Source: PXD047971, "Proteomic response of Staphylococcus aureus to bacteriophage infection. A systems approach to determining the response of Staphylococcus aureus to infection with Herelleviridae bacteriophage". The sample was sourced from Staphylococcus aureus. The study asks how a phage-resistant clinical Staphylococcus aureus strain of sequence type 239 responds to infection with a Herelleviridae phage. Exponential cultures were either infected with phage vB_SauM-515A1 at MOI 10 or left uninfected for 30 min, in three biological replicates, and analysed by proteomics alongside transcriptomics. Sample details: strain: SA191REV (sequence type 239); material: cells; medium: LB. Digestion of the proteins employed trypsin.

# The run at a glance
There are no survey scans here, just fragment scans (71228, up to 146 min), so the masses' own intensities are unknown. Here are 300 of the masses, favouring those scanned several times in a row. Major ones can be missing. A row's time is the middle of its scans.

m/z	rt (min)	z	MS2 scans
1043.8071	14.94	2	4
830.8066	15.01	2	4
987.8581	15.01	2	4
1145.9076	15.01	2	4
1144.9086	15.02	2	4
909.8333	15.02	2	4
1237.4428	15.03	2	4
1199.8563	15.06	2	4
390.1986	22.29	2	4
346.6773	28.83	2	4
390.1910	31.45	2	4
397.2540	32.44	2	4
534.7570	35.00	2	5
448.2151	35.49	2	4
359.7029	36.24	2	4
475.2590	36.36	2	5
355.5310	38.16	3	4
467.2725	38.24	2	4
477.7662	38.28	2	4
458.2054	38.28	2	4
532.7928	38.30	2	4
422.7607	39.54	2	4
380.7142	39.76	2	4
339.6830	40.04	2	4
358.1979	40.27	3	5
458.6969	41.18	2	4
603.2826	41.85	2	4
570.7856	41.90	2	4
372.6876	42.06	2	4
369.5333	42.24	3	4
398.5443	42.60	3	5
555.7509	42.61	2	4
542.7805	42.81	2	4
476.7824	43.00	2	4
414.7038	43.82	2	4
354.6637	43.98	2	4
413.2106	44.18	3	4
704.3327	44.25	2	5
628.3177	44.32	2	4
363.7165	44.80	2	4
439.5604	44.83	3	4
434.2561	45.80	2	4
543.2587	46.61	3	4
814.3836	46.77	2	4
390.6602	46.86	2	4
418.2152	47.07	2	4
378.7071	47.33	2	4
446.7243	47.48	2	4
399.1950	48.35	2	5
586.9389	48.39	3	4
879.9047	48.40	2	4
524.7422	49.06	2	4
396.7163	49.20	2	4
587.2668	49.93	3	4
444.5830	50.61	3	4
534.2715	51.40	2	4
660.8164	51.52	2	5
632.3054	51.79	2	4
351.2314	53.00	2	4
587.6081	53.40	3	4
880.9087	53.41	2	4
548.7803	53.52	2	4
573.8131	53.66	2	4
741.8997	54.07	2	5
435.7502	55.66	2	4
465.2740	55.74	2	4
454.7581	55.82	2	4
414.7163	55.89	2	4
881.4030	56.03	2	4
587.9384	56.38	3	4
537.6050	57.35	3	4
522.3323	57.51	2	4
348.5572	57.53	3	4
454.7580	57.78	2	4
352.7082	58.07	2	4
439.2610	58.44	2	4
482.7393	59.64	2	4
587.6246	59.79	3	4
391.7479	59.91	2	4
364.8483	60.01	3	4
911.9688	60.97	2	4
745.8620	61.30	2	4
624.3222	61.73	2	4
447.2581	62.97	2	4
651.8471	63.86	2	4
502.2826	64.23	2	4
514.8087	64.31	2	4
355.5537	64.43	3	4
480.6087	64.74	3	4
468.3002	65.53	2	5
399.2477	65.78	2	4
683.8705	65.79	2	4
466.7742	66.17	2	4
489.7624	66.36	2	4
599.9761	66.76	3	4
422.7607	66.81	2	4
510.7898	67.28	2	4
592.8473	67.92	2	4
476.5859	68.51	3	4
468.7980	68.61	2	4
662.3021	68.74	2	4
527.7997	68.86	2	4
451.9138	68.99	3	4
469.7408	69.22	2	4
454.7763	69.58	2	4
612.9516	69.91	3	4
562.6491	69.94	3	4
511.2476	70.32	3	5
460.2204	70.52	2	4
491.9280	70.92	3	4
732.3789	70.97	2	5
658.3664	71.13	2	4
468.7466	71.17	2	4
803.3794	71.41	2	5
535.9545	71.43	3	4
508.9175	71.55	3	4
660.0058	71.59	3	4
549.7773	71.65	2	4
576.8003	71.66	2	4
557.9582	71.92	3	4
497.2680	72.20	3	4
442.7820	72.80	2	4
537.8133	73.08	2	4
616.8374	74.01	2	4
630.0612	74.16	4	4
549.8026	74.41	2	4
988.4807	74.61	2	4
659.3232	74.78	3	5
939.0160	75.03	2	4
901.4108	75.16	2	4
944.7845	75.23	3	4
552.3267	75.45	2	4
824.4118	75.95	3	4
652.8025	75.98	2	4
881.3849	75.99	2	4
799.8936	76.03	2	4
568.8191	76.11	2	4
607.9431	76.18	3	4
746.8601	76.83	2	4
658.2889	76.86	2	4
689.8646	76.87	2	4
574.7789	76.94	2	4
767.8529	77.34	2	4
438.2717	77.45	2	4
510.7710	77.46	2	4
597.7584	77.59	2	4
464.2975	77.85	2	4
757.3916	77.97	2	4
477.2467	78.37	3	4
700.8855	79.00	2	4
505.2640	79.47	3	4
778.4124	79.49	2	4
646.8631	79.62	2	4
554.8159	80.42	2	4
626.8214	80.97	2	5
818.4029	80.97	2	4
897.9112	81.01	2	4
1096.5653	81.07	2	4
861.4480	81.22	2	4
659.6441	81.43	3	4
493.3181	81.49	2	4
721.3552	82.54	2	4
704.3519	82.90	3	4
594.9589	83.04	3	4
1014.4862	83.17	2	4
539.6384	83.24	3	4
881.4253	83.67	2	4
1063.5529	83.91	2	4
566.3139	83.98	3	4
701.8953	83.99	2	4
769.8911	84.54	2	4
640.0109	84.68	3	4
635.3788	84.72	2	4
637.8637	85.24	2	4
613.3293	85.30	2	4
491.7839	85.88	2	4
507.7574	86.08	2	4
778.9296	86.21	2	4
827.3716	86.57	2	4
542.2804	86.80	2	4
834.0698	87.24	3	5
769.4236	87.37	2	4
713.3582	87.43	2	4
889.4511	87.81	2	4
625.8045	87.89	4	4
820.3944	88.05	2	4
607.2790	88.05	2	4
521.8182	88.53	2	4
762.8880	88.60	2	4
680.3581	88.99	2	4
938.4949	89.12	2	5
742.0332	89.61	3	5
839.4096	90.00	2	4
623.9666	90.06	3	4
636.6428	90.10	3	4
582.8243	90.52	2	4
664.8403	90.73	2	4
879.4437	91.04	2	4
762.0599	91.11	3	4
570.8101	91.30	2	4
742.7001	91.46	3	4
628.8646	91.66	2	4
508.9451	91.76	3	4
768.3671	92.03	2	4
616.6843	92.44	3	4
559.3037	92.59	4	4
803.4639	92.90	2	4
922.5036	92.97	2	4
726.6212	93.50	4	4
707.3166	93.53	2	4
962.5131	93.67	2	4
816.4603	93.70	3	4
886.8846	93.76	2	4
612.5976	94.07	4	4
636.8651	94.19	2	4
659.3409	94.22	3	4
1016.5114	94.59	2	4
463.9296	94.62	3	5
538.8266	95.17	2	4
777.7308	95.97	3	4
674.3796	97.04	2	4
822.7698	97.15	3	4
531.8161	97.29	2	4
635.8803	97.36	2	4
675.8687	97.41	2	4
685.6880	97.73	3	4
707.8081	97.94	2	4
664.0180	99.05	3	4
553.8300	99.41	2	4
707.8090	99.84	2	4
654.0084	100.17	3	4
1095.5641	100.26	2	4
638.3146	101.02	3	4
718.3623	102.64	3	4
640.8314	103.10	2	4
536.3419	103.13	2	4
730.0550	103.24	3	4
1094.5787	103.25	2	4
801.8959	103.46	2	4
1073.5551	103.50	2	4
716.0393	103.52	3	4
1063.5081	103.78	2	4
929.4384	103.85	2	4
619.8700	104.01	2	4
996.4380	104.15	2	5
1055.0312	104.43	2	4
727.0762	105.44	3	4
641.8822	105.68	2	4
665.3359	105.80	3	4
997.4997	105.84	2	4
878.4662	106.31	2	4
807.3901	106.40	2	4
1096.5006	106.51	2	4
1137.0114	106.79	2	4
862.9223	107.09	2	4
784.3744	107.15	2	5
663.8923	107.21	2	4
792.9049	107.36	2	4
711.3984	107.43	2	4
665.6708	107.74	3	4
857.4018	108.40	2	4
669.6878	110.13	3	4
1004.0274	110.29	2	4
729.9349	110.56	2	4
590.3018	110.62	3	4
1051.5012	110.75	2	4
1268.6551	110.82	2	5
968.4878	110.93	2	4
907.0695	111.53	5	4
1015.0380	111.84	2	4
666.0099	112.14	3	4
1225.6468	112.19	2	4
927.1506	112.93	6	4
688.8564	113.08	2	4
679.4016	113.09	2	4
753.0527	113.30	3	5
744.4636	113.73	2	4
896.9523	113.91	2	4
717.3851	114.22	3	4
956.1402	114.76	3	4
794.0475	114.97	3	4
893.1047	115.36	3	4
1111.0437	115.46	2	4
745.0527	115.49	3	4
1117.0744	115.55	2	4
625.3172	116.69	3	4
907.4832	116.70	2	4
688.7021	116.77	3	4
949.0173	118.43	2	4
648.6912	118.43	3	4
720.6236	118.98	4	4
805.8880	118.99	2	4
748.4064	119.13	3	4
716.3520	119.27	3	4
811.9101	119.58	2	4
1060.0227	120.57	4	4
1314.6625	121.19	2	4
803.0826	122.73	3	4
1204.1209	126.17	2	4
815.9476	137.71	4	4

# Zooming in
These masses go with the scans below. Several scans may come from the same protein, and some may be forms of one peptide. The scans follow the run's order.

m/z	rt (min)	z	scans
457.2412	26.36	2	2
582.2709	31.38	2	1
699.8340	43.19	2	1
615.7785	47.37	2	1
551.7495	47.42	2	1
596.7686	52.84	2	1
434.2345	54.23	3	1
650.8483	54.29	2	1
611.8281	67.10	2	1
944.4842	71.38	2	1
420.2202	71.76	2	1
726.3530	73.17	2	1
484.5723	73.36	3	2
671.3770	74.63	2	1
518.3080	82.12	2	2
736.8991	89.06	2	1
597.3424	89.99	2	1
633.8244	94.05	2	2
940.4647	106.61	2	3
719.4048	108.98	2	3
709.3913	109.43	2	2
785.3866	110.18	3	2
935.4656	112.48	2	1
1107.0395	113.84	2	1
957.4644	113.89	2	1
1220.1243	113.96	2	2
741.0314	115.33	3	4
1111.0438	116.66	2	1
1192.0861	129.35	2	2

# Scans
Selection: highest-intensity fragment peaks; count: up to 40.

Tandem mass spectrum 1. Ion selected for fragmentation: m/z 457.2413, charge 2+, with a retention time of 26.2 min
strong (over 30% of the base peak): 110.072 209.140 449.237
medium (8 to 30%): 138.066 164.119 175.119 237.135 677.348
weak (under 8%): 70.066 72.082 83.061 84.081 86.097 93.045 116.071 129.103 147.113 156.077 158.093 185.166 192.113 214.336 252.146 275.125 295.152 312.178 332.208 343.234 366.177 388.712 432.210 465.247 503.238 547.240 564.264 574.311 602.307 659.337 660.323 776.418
Call: HVIDHHR
Confidence: 0.99
Explained peaks: y1 at 175.119, y2 at 312.178, y3 at 449.237, y4 at 564.264, y5 at 677.348, y6 at 776.418, y6++ at 388.712, b2 at 237.135, b4 at 465.247, b5 at 602.307, y1-NH3 at 158.093, y2-NH3 at 295.152, y3-NH3 at 432.210, y4-NH3 at 547.240, y5-H2O at 659.337, y5-NH3 at 660.323, b3-H2O at 332.208, a2 at 209.140, a5 at 574.311, int(HH) at 275.125, int(IDH) at 366.177, int(IDHH) at 503.238, imm. V at 72.082, imm. L/I at 86.097, imm. H at 110.072

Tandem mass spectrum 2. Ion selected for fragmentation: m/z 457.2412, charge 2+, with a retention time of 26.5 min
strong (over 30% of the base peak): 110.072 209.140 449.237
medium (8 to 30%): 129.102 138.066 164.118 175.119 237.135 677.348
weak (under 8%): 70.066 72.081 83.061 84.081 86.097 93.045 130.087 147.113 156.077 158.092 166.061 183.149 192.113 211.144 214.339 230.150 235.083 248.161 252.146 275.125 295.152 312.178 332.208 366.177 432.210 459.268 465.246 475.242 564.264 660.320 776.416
The same precursor as scan 1 and at about the same time. Shared peaks include scan 1's b2, b4, y1, y2, y3, y4, y5 and y6.
Call: HVIDHHR
Confidence: 0.99
Explained peaks: y1 at 175.119, y2 at 312.178, y3 at 449.237, y4 at 564.264, y5 at 677.348, y6 at 776.416, b2 at 237.135, b4 at 465.246, y1-NH3 at 158.092, y2-NH3 at 295.152, y3-NH3 at 432.210, y5-NH3 at 660.320, b3-H2O at 332.208, a2 at 209.140, int(HH) at 275.125, int(IDH) at 366.177, imm. V at 72.081, imm. L/I at 86.097, imm. H at 110.072

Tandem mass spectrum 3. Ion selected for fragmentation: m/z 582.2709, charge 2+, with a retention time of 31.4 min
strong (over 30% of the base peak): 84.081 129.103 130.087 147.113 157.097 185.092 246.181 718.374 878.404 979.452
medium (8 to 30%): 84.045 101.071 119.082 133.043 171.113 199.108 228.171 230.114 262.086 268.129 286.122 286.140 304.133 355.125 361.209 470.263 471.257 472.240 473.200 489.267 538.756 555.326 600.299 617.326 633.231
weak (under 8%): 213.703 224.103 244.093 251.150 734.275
Call: SPTC(cam)TQQDVK
Confidence: 0.99
Explained peaks: y1 at 147.113, y2 at 246.181, y3 at 361.209, y4 at 489.267, y5 at 617.326, y6 at 718.374, y7 at 878.404, y8 at 979.452, y9++ at 538.756, b2 at 185.092, b3 at 286.140, y1-H2O at 129.103, y1-NH3 at 130.087, y2-H2O at 228.171, y4-H2O at 471.257, y4-NH3 at 472.240, y5-NH3 at 600.299, b3-H2O at 268.129, a2 at 157.097, int(PT-CO) at 171.113, int(PT) at 199.108, int(TQ) at 230.114, int(QD) at 244.093, int(TC(cam)) at 262.086, int(TQQD) at 473.200, imm. Q-NH3 at 84.045, imm. K-NH3 at 84.081, imm. Q at 101.071, imm. C(cam) at 133.043

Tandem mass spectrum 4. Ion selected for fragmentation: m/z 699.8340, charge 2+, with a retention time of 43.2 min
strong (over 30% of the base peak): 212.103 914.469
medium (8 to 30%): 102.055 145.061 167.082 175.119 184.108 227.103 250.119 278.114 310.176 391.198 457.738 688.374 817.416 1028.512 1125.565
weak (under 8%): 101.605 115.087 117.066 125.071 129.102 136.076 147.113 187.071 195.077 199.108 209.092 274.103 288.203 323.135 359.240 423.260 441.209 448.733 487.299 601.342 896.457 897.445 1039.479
Call: SGEPNPESNQALR
Confidence: 0.99
Explained peaks: y1 at 175.119, y2 at 288.203, y3 at 359.240, y4 at 487.299, y5 at 601.342, y6 at 688.374, y7 at 817.416, y8 at 914.469, y8++ at 457.738, y9 at 1028.512, y10 at 1125.565, b2 at 145.061, b3 at 274.103, y8-H2O at 896.457, y8-NH3 at 897.445, y8-H2O++ at 448.733, a2 at 117.066, int(PN-CO) at 184.108, int(GE) at 187.071, int(EP-CO) at 199.108, int(EP-H2O) at 209.092, int(PN) at 212.103, int(EP) at 227.103, imm. E at 102.055

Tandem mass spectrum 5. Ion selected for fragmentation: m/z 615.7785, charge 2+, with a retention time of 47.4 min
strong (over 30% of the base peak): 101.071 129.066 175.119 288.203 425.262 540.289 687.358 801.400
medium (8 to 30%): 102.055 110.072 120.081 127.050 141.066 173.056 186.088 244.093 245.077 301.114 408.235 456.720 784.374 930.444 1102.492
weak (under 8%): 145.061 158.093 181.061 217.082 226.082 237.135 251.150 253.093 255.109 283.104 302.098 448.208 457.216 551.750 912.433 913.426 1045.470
Call: GAGDENFDHLR
Confidence: 0.99
Explained peaks: y1 at 175.119, y2 at 288.203, y3 at 425.262, y4 at 540.289, y5 at 687.358, y6 at 801.400, y7 at 930.444, y8 at 1045.470, y9 at 1102.492, y9++ at 551.750, b2 at 129.066, b3 at 186.088, b4 at 301.114, y3-NH3 at 408.235, y6-NH3 at 784.374, y7-H2O at 912.433, y7-H2O++ at 456.720, y7-NH3++ at 457.216, b4-H2O at 283.104, a2 at 101.071, a3 at 158.093, int(GD-CO) at 145.061, int(GD) at 173.056, int(DE-CO) at 217.082, int(EN-H2O) at 226.082, int(EN) at 244.093, int(DE) at 245.077, int(HL) at 251.150, int(DH) at 253.093, int(GDE) at 302.098, imm. E at 102.055, imm. H at 110.072, imm. F at 120.081

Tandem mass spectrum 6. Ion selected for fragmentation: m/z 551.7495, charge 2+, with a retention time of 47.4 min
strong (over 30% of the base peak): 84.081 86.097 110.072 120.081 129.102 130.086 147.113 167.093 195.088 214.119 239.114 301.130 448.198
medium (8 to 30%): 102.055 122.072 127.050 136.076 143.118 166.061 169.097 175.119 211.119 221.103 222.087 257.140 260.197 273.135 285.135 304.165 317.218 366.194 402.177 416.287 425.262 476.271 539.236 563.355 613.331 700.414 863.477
Call: unknown

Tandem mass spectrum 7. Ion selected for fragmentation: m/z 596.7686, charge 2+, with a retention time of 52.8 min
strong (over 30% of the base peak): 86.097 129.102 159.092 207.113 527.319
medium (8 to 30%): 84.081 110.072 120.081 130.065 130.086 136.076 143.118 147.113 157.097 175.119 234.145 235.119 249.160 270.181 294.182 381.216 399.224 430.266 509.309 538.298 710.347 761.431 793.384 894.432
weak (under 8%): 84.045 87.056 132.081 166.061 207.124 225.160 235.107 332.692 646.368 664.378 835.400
Call: SFTM(ox)GDYVTR
Confidence: 0.90
Explained peaks: y1 at 175.119, y4 at 538.298, y6 at 710.347, b2 at 235.107, y7-CH4SO at 793.384, y8-CH4SO at 894.432, a2 at 207.113, imm. F at 120.081, imm. Y at 136.076
Another precursor seems to contribute: GVIYPHPPVSK, 2+, precursor 597.34. Ions: y1 at 147.113, b2 at 157.097, y2 at 234.145, b3 at 270.181, y4 at 430.266, y5 at 527.319, y6 at 664.378, y7 at 761.431

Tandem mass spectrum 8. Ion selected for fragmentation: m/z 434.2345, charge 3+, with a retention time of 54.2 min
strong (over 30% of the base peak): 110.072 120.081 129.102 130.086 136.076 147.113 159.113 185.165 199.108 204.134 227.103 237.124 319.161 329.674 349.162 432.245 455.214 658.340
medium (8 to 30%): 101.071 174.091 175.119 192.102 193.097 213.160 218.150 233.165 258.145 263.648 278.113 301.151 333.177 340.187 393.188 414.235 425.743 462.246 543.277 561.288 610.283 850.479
Call: TYSVPNHIIEK
Confidence: 0.60
Could also be: none of these (0.40)
Explained peaks: y1 at 147.113, y7 at 850.479, y7++ at 425.743, y1-H2O at 129.102, y1-NH3 at 130.086, y2-H2O at 258.145, a2 at 237.124, int(PNH) at 349.162, int(PNHI) at 462.246, imm. H at 110.072, imm. Y at 136.076

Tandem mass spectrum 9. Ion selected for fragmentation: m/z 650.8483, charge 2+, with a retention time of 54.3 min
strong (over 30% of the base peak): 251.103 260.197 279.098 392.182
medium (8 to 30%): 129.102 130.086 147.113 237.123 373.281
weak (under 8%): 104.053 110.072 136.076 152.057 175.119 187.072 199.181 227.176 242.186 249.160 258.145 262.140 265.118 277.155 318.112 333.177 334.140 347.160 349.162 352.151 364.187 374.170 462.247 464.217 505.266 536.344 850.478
Call: TYSVPNHIIEK
Confidence: 0.90
Explained peaks: y1 at 147.113, y7 at 850.478, b2 at 265.118, b3 at 352.151, y1-H2O at 129.102, y1-NH3 at 130.086, y2-H2O at 258.145, b3-H2O at 334.140, a2 at 237.123, imm. H at 110.072, imm. Y at 136.076

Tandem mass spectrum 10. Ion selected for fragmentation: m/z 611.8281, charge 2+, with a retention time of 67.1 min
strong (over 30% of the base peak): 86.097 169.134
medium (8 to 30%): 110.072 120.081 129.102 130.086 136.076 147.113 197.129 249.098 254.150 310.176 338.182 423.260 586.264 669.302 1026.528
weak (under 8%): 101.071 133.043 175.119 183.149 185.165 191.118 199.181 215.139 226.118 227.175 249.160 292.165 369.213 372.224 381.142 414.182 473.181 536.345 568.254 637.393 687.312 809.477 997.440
Call: PVGC(cam)TATILYK
Confidence: 0.99
Explained peaks: y1 at 147.113, y2 at 310.176, y3 at 423.260, y4 at 536.345, y5 at 637.393, y7 at 809.477, y9 at 1026.528, b2 at 197.129, b3 at 254.150, b4 at 414.182, b6 at 586.264, b7 at 687.312, y1-H2O at 129.102, y1-NH3 at 130.086, y2-H2O at 292.165, b6-H2O at 568.254, b7-H2O at 669.302, a2 at 169.134, int(IL-CO) at 199.181, int(TI) at 215.139, int(IL) at 227.175, imm. L/I at 86.097, imm. C(cam) at 133.043, imm. Y at 136.076

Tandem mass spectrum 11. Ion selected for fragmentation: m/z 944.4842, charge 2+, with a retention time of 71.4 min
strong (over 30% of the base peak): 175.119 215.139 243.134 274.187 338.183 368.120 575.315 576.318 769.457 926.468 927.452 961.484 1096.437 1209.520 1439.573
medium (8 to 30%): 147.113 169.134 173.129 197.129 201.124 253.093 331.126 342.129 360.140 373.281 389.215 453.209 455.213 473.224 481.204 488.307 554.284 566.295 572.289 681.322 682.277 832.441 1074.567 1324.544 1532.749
Call: EIISNEQIETQDELVK
Confidence: 0.90
Explained peaks: y1 at 147.113, y4 at 488.307, y7 at 832.441, y8 at 961.484, y9 at 1074.567, y13 at 1532.749, b2 at 243.134, a2 at 215.139

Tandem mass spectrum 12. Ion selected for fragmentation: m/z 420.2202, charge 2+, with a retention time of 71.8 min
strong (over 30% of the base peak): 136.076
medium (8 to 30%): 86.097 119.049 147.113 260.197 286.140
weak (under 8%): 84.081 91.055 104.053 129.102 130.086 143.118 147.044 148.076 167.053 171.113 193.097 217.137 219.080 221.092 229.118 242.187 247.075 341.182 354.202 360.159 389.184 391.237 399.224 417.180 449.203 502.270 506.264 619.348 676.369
Call: YGLDMLK
Confidence: 0.99
Explained peaks: y1 at 147.113, y2 at 260.197, y3 at 391.237, y4 at 506.264, y5 at 619.348, y6 at 676.369, b2 at 221.092, b4 at 449.203, y1-H2O at 129.102, y1-NH3 at 130.086, y2-H2O at 242.187, a2 at 193.097, int(GL-CO) at 143.118, int(GL) at 171.113, int(DM-CO) at 219.080, int(LD) at 229.118, int(DM) at 247.075, int(GLD) at 286.140, int(LDM) at 360.159, int(GLDM) at 417.180, imm. K-NH3 at 84.081, imm. L/I at 86.097, imm. M at 104.053, imm. Y at 136.076

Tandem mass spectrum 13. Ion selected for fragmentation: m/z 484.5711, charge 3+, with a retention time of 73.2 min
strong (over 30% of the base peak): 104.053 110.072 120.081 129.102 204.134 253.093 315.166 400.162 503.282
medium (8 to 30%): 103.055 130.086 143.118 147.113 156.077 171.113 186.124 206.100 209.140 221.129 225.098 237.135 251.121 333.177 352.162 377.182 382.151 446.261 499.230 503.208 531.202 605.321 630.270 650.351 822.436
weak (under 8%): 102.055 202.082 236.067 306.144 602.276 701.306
Call: MFDHVATFGIEGK
Confidence: 0.99
Explained peaks: y1 at 147.113, y2 at 204.134, y3 at 333.177, y4 at 446.261, y5 at 503.282, y6 at 650.351, y8 at 822.436, b4 at 531.202, b5 at 630.270, b6 at 701.306, y1-H2O at 129.102, y1-NH3 at 130.086, y2-H2O at 186.124, y3-H2O at 315.166, a2 at 251.121, a4 at 503.208, a5 at 602.276, int(VA-CO) at 143.118, int(VA) at 171.113, int(HV-CO) at 209.140, int(DH-CO) at 225.098, int(HV) at 237.135, int(DH) at 253.093, int(TFG) at 306.144, int(DHV) at 352.162, int(ATFG) at 377.182, int(FDH) at 400.162, int(FDHV) at 499.230, imm. E at 102.055, imm. M at 104.053, imm. H at 110.072, imm. F at 120.081

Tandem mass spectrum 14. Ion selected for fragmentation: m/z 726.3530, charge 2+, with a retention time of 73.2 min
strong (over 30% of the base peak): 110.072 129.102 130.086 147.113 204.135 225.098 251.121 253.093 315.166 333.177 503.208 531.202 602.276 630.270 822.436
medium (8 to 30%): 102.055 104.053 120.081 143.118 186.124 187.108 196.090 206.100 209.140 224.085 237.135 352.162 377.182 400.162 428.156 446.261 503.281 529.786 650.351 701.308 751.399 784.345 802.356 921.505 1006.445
The same neutral mass as scan 13, in a different charge state and at about the same time. Shared peaks include that scan's b6, y1, y2, y3, y4, y5, y6 and y8.
Call: MFDHVATFGIEGK
Confidence: 0.99
Explained peaks: y1 at 147.113, y2 at 204.135, y3 at 333.177, y4 at 446.261, y5 at 503.281, y6 at 650.351, y7 at 751.399, y8 at 822.436, y9 at 921.505, y10++ at 529.786, b4 at 531.202, b5 at 630.270, b6 at 701.308, b7 at 802.356, b9 at 1006.445, y1-H2O at 129.102, y1-NH3 at 130.086, y2-H2O at 186.124, y2-NH3 at 187.108, y3-H2O at 315.166, b7-H2O at 784.345, a2 at 251.121, a4 at 503.208, a5 at 602.276, int(HV-CO) at 209.140, int(DH-CO) at 225.098, int(HV) at 237.135, int(DH) at 253.093, int(DHV) at 352.162, int(ATFG) at 377.182, int(FDH) at 400.162, imm. E at 102.055, imm. M at 104.053, imm. H at 110.072, imm. F at 120.081

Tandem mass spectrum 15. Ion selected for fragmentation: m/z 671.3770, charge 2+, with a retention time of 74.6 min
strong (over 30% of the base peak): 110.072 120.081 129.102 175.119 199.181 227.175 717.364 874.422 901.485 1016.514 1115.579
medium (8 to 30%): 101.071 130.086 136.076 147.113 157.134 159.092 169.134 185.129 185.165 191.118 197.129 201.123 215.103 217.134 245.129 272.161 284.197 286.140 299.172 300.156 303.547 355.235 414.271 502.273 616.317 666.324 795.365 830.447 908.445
Call: LIVDALTNNVNR
Confidence: 0.99
Explained peaks: y1 at 175.119, y4 at 502.273, y5 at 616.317, y6 at 717.364, y7 at 830.447, y8 at 901.485, y9 at 1016.514, y10 at 1115.579, b2 at 227.175, a2 at 199.181, int(VDA) at 286.140, int(DAL) at 300.156

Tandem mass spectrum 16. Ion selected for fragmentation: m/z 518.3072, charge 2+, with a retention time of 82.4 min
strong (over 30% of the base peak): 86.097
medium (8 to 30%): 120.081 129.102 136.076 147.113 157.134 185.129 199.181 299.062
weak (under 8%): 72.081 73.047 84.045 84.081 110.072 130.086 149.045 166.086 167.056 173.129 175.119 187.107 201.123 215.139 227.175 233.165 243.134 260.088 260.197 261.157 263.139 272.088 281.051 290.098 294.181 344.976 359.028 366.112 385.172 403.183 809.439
Call: IISDSLLFK
Confidence: 0.35
Could also be: none of these (0.65)
Explained peaks: y1 at 147.113, y2 at 294.181, y7 at 809.439, b2 at 227.175, y1-H2O at 129.102, y1-NH3 at 130.086, a2 at 199.181, int(IS-CO) at 173.129, int(IS) at 201.123, int(SDS-H2O) at 272.088, int(SDS) at 290.098, int(ISDS) at 403.183, imm. K-NH3 at 84.081, imm. L/I at 86.097, imm. F at 120.081

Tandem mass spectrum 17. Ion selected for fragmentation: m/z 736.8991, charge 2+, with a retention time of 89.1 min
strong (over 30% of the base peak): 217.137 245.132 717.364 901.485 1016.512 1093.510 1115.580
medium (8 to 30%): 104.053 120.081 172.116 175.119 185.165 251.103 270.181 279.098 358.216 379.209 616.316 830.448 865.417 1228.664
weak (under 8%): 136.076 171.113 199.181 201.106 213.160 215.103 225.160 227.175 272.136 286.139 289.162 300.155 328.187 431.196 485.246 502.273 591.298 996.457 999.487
Relative to scan 15, this peptide measures about 131.04 Da heavier. Recurring here: scan 15's y1, y4, y5, y6, y7, y8, y9 and y10. Shifted by that mass: scan 15's b2 to 358.216 (b3 here).
Call: MLIVDALTNNVNR
Confidence: 0.99
Explained peaks: y1 at 175.119, y2 at 289.162, y4 at 502.273, y5 at 616.316, y6 at 717.364, y7 at 830.448, y8 at 901.485, y9 at 1016.512, y10 at 1115.580, y11 at 1228.664, b2 at 245.132, b3 at 358.216, y2-NH3 at 272.136, y4-NH3 at 485.246, y9-NH3 at 999.487, a2 at 217.137, int(IV-CO) at 185.165, int(LI-CO) at 199.181, int(IV) at 213.160, int(VD) at 215.103, int(LI) at 227.175, int(VDA) at 286.139, int(DAL) at 300.155, int(IVD) at 328.187, imm. M at 104.053

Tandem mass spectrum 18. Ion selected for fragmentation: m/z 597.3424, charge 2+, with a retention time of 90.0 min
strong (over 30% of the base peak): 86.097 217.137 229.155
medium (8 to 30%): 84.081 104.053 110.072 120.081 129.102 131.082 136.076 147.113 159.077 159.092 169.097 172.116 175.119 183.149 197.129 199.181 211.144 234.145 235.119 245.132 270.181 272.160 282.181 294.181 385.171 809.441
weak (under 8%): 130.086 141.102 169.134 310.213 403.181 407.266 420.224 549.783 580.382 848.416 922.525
Call: SAIISDSLLFK
Confidence: 0.90
Explained peaks: y1 at 147.113, y2 at 294.181, y3 at 407.266, y7 at 809.441, y8 at 922.525, b2 at 159.077, b3 at 272.160, y1-H2O at 129.102, y1-NH3 at 130.086, a2 at 131.082, int(ISDS) at 403.181, imm. K-NH3 at 84.081, imm. L/I at 86.097, imm. F at 120.081

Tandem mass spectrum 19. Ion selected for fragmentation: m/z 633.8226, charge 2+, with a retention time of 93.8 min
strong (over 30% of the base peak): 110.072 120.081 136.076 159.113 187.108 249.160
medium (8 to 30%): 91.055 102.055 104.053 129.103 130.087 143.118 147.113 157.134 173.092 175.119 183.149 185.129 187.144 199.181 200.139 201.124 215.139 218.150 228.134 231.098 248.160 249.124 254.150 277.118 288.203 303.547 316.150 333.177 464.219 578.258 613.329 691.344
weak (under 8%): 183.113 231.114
Call: SVEFLLNMDAK
Confidence: 0.99
Explained peaks: y1 at 147.113, y2 at 218.150, y3 at 333.177, y4 at 464.219, y5 at 578.258, y6 at 691.344, b2 at 187.108, b3 at 316.150, y1-H2O at 129.103, y1-NH3 at 130.087, y2-H2O at 200.139, y2-NH3 at 201.124, a2 at 159.113, int(LN) at 228.134, int(EF-CO) at 249.124, int(EF) at 277.118, imm. E at 102.055, imm. M at 104.053, imm. F at 120.081

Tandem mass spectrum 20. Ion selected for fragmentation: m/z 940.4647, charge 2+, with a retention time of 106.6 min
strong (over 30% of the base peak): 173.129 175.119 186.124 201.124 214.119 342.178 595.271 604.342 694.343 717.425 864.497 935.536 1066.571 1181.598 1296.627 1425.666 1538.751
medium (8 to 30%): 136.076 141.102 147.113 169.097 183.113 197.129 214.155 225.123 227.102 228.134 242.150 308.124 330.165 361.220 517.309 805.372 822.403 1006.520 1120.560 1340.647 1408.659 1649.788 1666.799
Call: NVQLEDDMAFLSGVVSR
Confidence: 0.99
Explained peaks: y1 at 175.119, y3 at 361.220, y5 at 517.309, y6 at 604.342, y7 at 717.425, y8 at 864.497, y9 at 935.536, y10 at 1066.571, y11 at 1181.598, y12 at 1296.627, y13 at 1425.666, y14 at 1538.751, y15 at 1666.799, b2 at 214.119, b3 at 342.178, y15-NH3 at 1649.788, a2 at 186.124, int(LS-CO) at 173.129, int(LS-H2O) at 183.113, int(LS) at 201.124, int(QL-CO) at 214.155, int(VQ) at 228.134, int(QL) at 242.150

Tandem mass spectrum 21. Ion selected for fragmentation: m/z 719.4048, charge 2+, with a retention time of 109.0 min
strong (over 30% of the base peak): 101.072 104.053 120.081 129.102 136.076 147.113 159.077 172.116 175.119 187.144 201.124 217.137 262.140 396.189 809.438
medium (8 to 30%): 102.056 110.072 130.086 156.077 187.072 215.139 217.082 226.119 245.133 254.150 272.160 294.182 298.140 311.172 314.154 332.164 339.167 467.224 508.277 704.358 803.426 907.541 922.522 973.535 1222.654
Compared with scan 18, this peptide measures about 244.12 Da heavier. Shared peaks include that scan's y1, y2, y7 and y8.
Call: MLSAIISDSLLFK
Confidence: 0.99
Explained peaks: y1 at 147.113, y2 at 294.182, y7 at 809.438, y8 at 922.522, b2 at 245.133, b3 at 332.164, y1-H2O at 129.102, y1-NH3 at 130.086, b3-H2O at 314.154, a2 at 217.137, int(LSA-H2O) at 254.150, int(LSA) at 272.160, imm. M at 104.053, imm. F at 120.081

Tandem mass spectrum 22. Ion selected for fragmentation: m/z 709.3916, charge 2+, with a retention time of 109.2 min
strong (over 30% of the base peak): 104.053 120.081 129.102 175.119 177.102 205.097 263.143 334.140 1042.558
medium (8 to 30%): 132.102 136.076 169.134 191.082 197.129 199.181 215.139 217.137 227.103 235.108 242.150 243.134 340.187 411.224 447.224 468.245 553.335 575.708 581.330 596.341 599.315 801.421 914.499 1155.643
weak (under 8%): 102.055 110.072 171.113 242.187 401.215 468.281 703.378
Call: GFEIKPEIAGLML
Confidence: 0.99
Explained peaks: y1 at 132.102, y2 at 263.143, b2 at 205.097, b3 at 334.140, b4 at 447.224, b7 at 801.421, b7++ at 401.215, b8 at 914.499, b10 at 1042.558, b11 at 1155.643, a2 at 177.102, int(GL) at 171.113, int(EI-CO) at 215.139, int(PE) at 227.103, int(IAG) at 242.150, int(IK) at 242.187, int(EI) at 243.134, int(PEI) at 340.187, int(PEIA) at 411.224, int(PEIAG) at 468.245, int(EIKP) at 468.281, int(PEIAGL) at 581.330, imm. E at 102.055, imm. M at 104.053, imm. F at 120.081

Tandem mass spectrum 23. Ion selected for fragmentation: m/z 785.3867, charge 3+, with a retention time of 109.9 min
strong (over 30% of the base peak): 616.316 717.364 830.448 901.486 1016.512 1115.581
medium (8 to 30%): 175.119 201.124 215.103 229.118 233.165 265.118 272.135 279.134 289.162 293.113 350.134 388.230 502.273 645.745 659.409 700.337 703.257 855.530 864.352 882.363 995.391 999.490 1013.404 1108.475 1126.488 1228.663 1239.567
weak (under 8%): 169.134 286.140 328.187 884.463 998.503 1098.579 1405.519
Compared with scan 17, this peptide measures about 881.35 Da heavier. Shared peaks include that scan's y4, y5, y6, y7, y8, y9, y10 and y11. Shifted by that mass: that scan's b2 to 1126.488 (b11 here), b3 to 1239.567 (b12 here).
Call: YEGFGPSGSMLIVDALTNNVNR
Confidence: 0.99
Explained peaks: y1 at 175.119, y2 at 289.162, y3 at 388.230, y4 at 502.273, y5 at 616.316, y6 at 717.364, y7 at 830.448, y8 at 901.486, y9 at 1016.512, y10 at 1115.581, y11 at 1228.663, b2 at 293.113, b3 at 350.134, b9 at 882.363, b10 at 1013.404, b11 at 1126.488, b12 at 1239.567, y2-NH3 at 272.135, y6-NH3 at 700.337, y8-NH3 at 884.463, y9-H2O at 998.503, y9-NH3 at 999.490, b9-H2O at 864.352, b10-H2O at 995.391, b11-H2O at 1108.475, a2 at 265.118, int(VD) at 215.103, int(VDA) at 286.140, int(IVD) at 328.187

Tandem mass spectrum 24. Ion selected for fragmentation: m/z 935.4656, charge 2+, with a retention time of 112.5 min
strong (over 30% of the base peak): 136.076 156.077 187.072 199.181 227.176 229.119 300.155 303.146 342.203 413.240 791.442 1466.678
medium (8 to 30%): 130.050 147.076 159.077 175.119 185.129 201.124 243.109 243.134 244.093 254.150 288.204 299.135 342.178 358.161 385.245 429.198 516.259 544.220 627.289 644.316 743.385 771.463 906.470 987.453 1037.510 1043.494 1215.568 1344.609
Call: LIDALEDLEDVQNVFH
Confidence: 0.99
Explained peaks: y1 at 156.077, y2 at 303.146, y4 at 516.259, y5 at 644.316, y6 at 743.385, y8 at 987.453, y10 at 1215.568, y11 at 1344.609, b2 at 227.176, b3 at 342.203, b4 at 413.240, y5-NH3 at 627.289, a2 at 199.181, a4 at 385.245, int(DA-CO) at 159.077, int(AL) at 185.129, int(DA) at 187.072, int(ID-CO) at 201.124, int(ID) at 229.119, int(QN) at 243.109, int(LE) at 243.134, int(IDA) at 300.155, int(VQN) at 342.178, int(LED) at 358.161, int(DALE) at 429.198

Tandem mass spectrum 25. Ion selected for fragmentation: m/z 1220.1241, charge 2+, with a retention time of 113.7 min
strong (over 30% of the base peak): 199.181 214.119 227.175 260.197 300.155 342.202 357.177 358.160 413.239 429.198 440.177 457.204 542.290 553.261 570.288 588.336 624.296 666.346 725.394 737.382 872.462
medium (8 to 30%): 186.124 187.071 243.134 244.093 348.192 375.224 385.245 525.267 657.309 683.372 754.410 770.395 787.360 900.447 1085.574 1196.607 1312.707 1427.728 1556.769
Compared with scan 24, this peptide measures about 569.32 Da heavier. Recurring here: scan 24's b2, b3 and b4. Moved by the same mass: that scan's y1 to 725.394 (y6 here), y2 to 872.462 (y7 here), y4 to 1085.574 (y9 here), y6 to 1312.707 (y11 here), y8 to 1556.769 (y13 here).
Call: LIDALEDLEDVQNVFHNVDLK
Confidence: 0.99
Explained peaks: y2 at 260.197, y3 at 375.224, y5 at 588.336, y6 at 725.394, y7 at 872.462, y9 at 1085.574, y11 at 1312.707, y12 at 1427.728, y13 at 1556.769, b2 at 227.175, b3 at 342.202, b4 at 413.239, b7 at 770.395, y10-NH3 at 1196.607, a2 at 199.181, a4 at 385.245, int(IDA) at 300.155, int(LED) at 358.160, int(DALE) at 429.198, int(DVQN) at 457.204

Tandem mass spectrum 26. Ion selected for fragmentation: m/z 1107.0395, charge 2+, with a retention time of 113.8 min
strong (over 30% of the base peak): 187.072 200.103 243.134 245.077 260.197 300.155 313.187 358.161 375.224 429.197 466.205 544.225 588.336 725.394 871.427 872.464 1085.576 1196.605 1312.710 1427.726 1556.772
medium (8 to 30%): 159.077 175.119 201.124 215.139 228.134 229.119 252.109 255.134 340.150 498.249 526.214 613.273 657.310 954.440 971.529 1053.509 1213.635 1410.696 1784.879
Against scan 25, this peptide measures about 226.17 Da lighter. Recurring here: scan 25's y3, y5, y6, y7, y9, y11, y12 and y13. Moved by the same mass: scan 25's b4 to 187.072 (b2 here), b7 to 544.225 (b5 here).
Call: DALEDLEDVQNVFHNVDLK
Confidence: 0.99
Explained peaks: y2 at 260.197, y3 at 375.224, y5 at 588.336, y6 at 725.394, y7 at 872.464, y8 at 971.529, y9 at 1085.576, y10 at 1213.635, y11 at 1312.710, y12 at 1427.726, y13 at 1556.772, y15 at 1784.879, b2 at 187.072, b3 at 300.155, b4 at 429.197, b5 at 544.225, b6 at 657.310, y10-NH3 at 1196.605, y12-NH3 at 1410.696, b5-H2O at 526.214, a2 at 159.077, int(DL-CO) at 201.124, int(LE-CO) at 215.139, int(VQ) at 228.134, int(DL) at 229.119, int(LE) at 243.134, int(ED) at 245.077, int(HN) at 252.109, int(LED-H2O) at 340.150, int(LED) at 358.161, int(HNVD) at 466.205, int(NVFH) at 498.249

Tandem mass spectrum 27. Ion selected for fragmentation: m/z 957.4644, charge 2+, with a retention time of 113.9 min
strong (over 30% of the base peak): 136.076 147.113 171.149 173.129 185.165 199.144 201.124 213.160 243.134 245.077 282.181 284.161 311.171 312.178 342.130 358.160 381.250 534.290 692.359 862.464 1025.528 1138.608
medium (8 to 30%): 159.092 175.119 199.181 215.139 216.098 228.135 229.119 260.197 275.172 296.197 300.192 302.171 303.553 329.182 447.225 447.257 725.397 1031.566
Call: EDLEDVQNVFHNVDLK
Confidence: 0.35
Could also be: none of these (0.65)
Explained peaks: y1 at 147.113, y2 at 260.197, y6 at 725.397, b2 at 245.077, b3 at 358.160, y9-H2O++ at 534.290

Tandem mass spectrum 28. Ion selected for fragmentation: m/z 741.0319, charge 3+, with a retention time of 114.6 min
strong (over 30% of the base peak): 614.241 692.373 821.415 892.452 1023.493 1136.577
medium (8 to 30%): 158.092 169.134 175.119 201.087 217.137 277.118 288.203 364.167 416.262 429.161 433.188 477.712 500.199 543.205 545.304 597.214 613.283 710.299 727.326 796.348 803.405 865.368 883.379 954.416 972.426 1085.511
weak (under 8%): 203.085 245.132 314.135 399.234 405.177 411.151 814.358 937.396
Call: NPDTDAISSAIIMAEFEQLR
Confidence: 0.99
Explained peaks: y1 at 175.119, y2 at 288.203, y3 at 416.262, y4 at 545.304, y5 at 692.373, y6 at 821.415, y7 at 892.452, y8 at 1023.493, y9 at 1136.577, b5 at 543.205, b6 at 614.241, b7 at 727.326, b8 at 814.358, b10 at 972.426, b11 at 1085.511, y1-NH3 at 158.092, y3-NH3 at 399.234, y6-H2O at 803.405, b4-NH3 at 411.151, b6-NH3 at 597.214, b7-NH3 at 710.299, b8-H2O at 796.348, b9-H2O at 883.379, b10-H2O at 954.416, int(AE) at 201.087, int(MA) at 203.085, int(IM-CO) at 217.137, int(IM) at 245.132, int(EF) at 277.118, int(PDT) at 314.135, int(FEQ) at 405.177, int(PDTD) at 429.161, int(PDTDA) at 500.199, int(PDTDAI) at 613.283

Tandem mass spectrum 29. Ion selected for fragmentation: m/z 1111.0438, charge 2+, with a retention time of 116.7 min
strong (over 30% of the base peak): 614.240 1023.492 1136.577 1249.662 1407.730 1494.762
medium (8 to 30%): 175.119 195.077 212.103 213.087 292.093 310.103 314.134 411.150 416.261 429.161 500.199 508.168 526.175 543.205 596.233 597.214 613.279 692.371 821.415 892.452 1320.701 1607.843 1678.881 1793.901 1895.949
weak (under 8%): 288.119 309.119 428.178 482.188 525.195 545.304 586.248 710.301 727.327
Same neutral mass as scan 28, in a different charge state, but 2 min later. Shared peaks include scan 28's y1, y3, y4, y5, y6, y7, y8 and y9.
Call: NPDTDAISSAIIMAEFEQLR
Confidence: 0.99
Explained peaks: y1 at 175.119, y3 at 416.261, y4 at 545.304, y5 at 692.371, y6 at 821.415, y7 at 892.452, y8 at 1023.492, y9 at 1136.577, y10 at 1249.662, y11 at 1320.701, y12 at 1407.730, y13 at 1494.762, y14 at 1607.843, y15 at 1678.881, y16 at 1793.901, b2 at 212.103, b4 at 428.178, b5 at 543.205, b6 at 614.240, b7 at 727.327, b2-NH3 at 195.077, b3-H2O at 309.119, b3-NH3 at 310.103, b4-NH3 at 411.150, b5-H2O at 525.195, b5-NH3 at 526.175, b6-H2O at 596.233, b6-NH3 at 597.214, b7-NH3 at 710.301, a6 at 586.248, int(PD) at 213.087, int(TDA) at 288.119, int(PDT) at 314.134, int(PDTD) at 429.161, int(PDTDA) at 500.199, int(PDTDAI) at 613.279

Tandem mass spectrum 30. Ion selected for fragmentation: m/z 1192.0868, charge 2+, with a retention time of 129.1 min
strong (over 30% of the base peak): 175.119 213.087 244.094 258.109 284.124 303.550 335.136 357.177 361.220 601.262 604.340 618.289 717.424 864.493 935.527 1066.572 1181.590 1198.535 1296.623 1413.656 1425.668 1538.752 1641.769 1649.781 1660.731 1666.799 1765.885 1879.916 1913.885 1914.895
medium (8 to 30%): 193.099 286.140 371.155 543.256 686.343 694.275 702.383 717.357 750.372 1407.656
Against scan 20, the neutral mass is about 503.24 Da heavier. The peaks in common include that scan's y8, y9, y10, y11, y12, y13, y14 and y15. Moved by the same mass: scan 20's b2 to 717.357 (b7 here).
Call: VGEAFNVQLEDDMAFLSGVVSR
Confidence: 0.99
Explained peaks: y1 at 175.119, y3 at 361.220, y6 at 604.340, y7 at 717.424, y8 at 864.493, y9 at 935.527, y10 at 1066.572, y11 at 1181.590, y12 at 1296.623, y13 at 1425.668, y14 at 1538.752, y15 at 1666.799, y16 at 1765.885, y17 at 1879.916, b3 at 286.140, b4 at 357.177, b6 at 618.289, b7 at 717.357, y13-H2O at 1407.656, y15-NH3 at 1649.781, b6-NH3 at 601.262, int(GEA) at 258.109

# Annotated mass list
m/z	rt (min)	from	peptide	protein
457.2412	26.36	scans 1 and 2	HVIDHHR	ppaC
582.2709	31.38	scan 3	SPTC(cam)TQQDVK	ppaC
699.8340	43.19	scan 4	SGEPNPESNQALR	SAV0669
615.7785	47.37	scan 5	GAGDENFDHLR	SAV0669
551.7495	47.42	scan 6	unknown	-
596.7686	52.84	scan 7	SFTM(ox)GDYVTR	ppaC
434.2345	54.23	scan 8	TYSVPNHIIEK (uncertain)	SAV0669, if the peptide is right
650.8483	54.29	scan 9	TYSVPNHIIEK	SAV0669
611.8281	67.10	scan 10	PVGC(cam)TATILYK	ppaC
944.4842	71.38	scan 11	EIISNEQIETQDELVK	argR
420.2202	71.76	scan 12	YGLDMLK	ppaC
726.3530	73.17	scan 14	MFDHVATFGIEGK	SAV0669
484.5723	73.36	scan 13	MFDHVATFGIEGK	SAV0669
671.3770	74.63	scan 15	LIVDALTNNVNR	SAV0669
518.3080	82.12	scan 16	IISDSLLFK (only a guess)	ppaC, if the peptide is right
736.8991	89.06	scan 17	MLIVDALTNNVNR	SAV0669
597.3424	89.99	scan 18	SAIISDSLLFK	ppaC
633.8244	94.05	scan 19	SVEFLLNMDAK	ppaC
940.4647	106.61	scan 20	NVQLEDDMAFLSGVVSR	ppaC
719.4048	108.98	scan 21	MLSAIISDSLLFK	ppaC
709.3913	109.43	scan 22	GFEIKPEIAGLML	ppaC
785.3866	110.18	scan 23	YEGFGPSGSMLIVDALTNNVNR	SAV0669
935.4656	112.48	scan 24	LIDALEDLEDVQNVFH	SAV0669
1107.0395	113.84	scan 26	DALEDLEDVQNVFHNVDLK	SAV0669
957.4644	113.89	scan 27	EDLEDVQNVFHNVDLK (only a guess)	SAV0669, if the peptide is right
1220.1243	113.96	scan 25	LIDALEDLEDVQNVFHNVDLK	SAV0669
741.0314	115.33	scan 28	NPDTDAISSAIIMAEFEQLR	ppaC
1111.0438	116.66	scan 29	NPDTDAISSAIIMAEFEQLR	ppaC
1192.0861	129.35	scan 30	VGEAFNVQLEDDMAFLSGVVSR	ppaC

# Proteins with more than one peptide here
- Scans 1, 2, 3, 7, 10, 12, 18, 19, 20, 21, 22, 28, 29 and 30: 12 peptides of Probable manganese-dependent inorganic pyrophosphatase (ppaC, P65752). These scans cover residues 11-30, 93-99, 115-125, 131-164, 180-186, 195-215 and 274-295 of its 309 residues. Scan 16 may belong here too.
- Scans 4, 5, 9, 13, 14, 15, 17, 23, 24, 25 and 26: 10 peptides of Probable transcriptional regulatory protein SAV0669 (SAV0669, P67181). These scans cover residues 36-48, 56-66, 73-105, 130-142 and 218-238 of its 238 residues. Scans 8 and 27 may belong here too.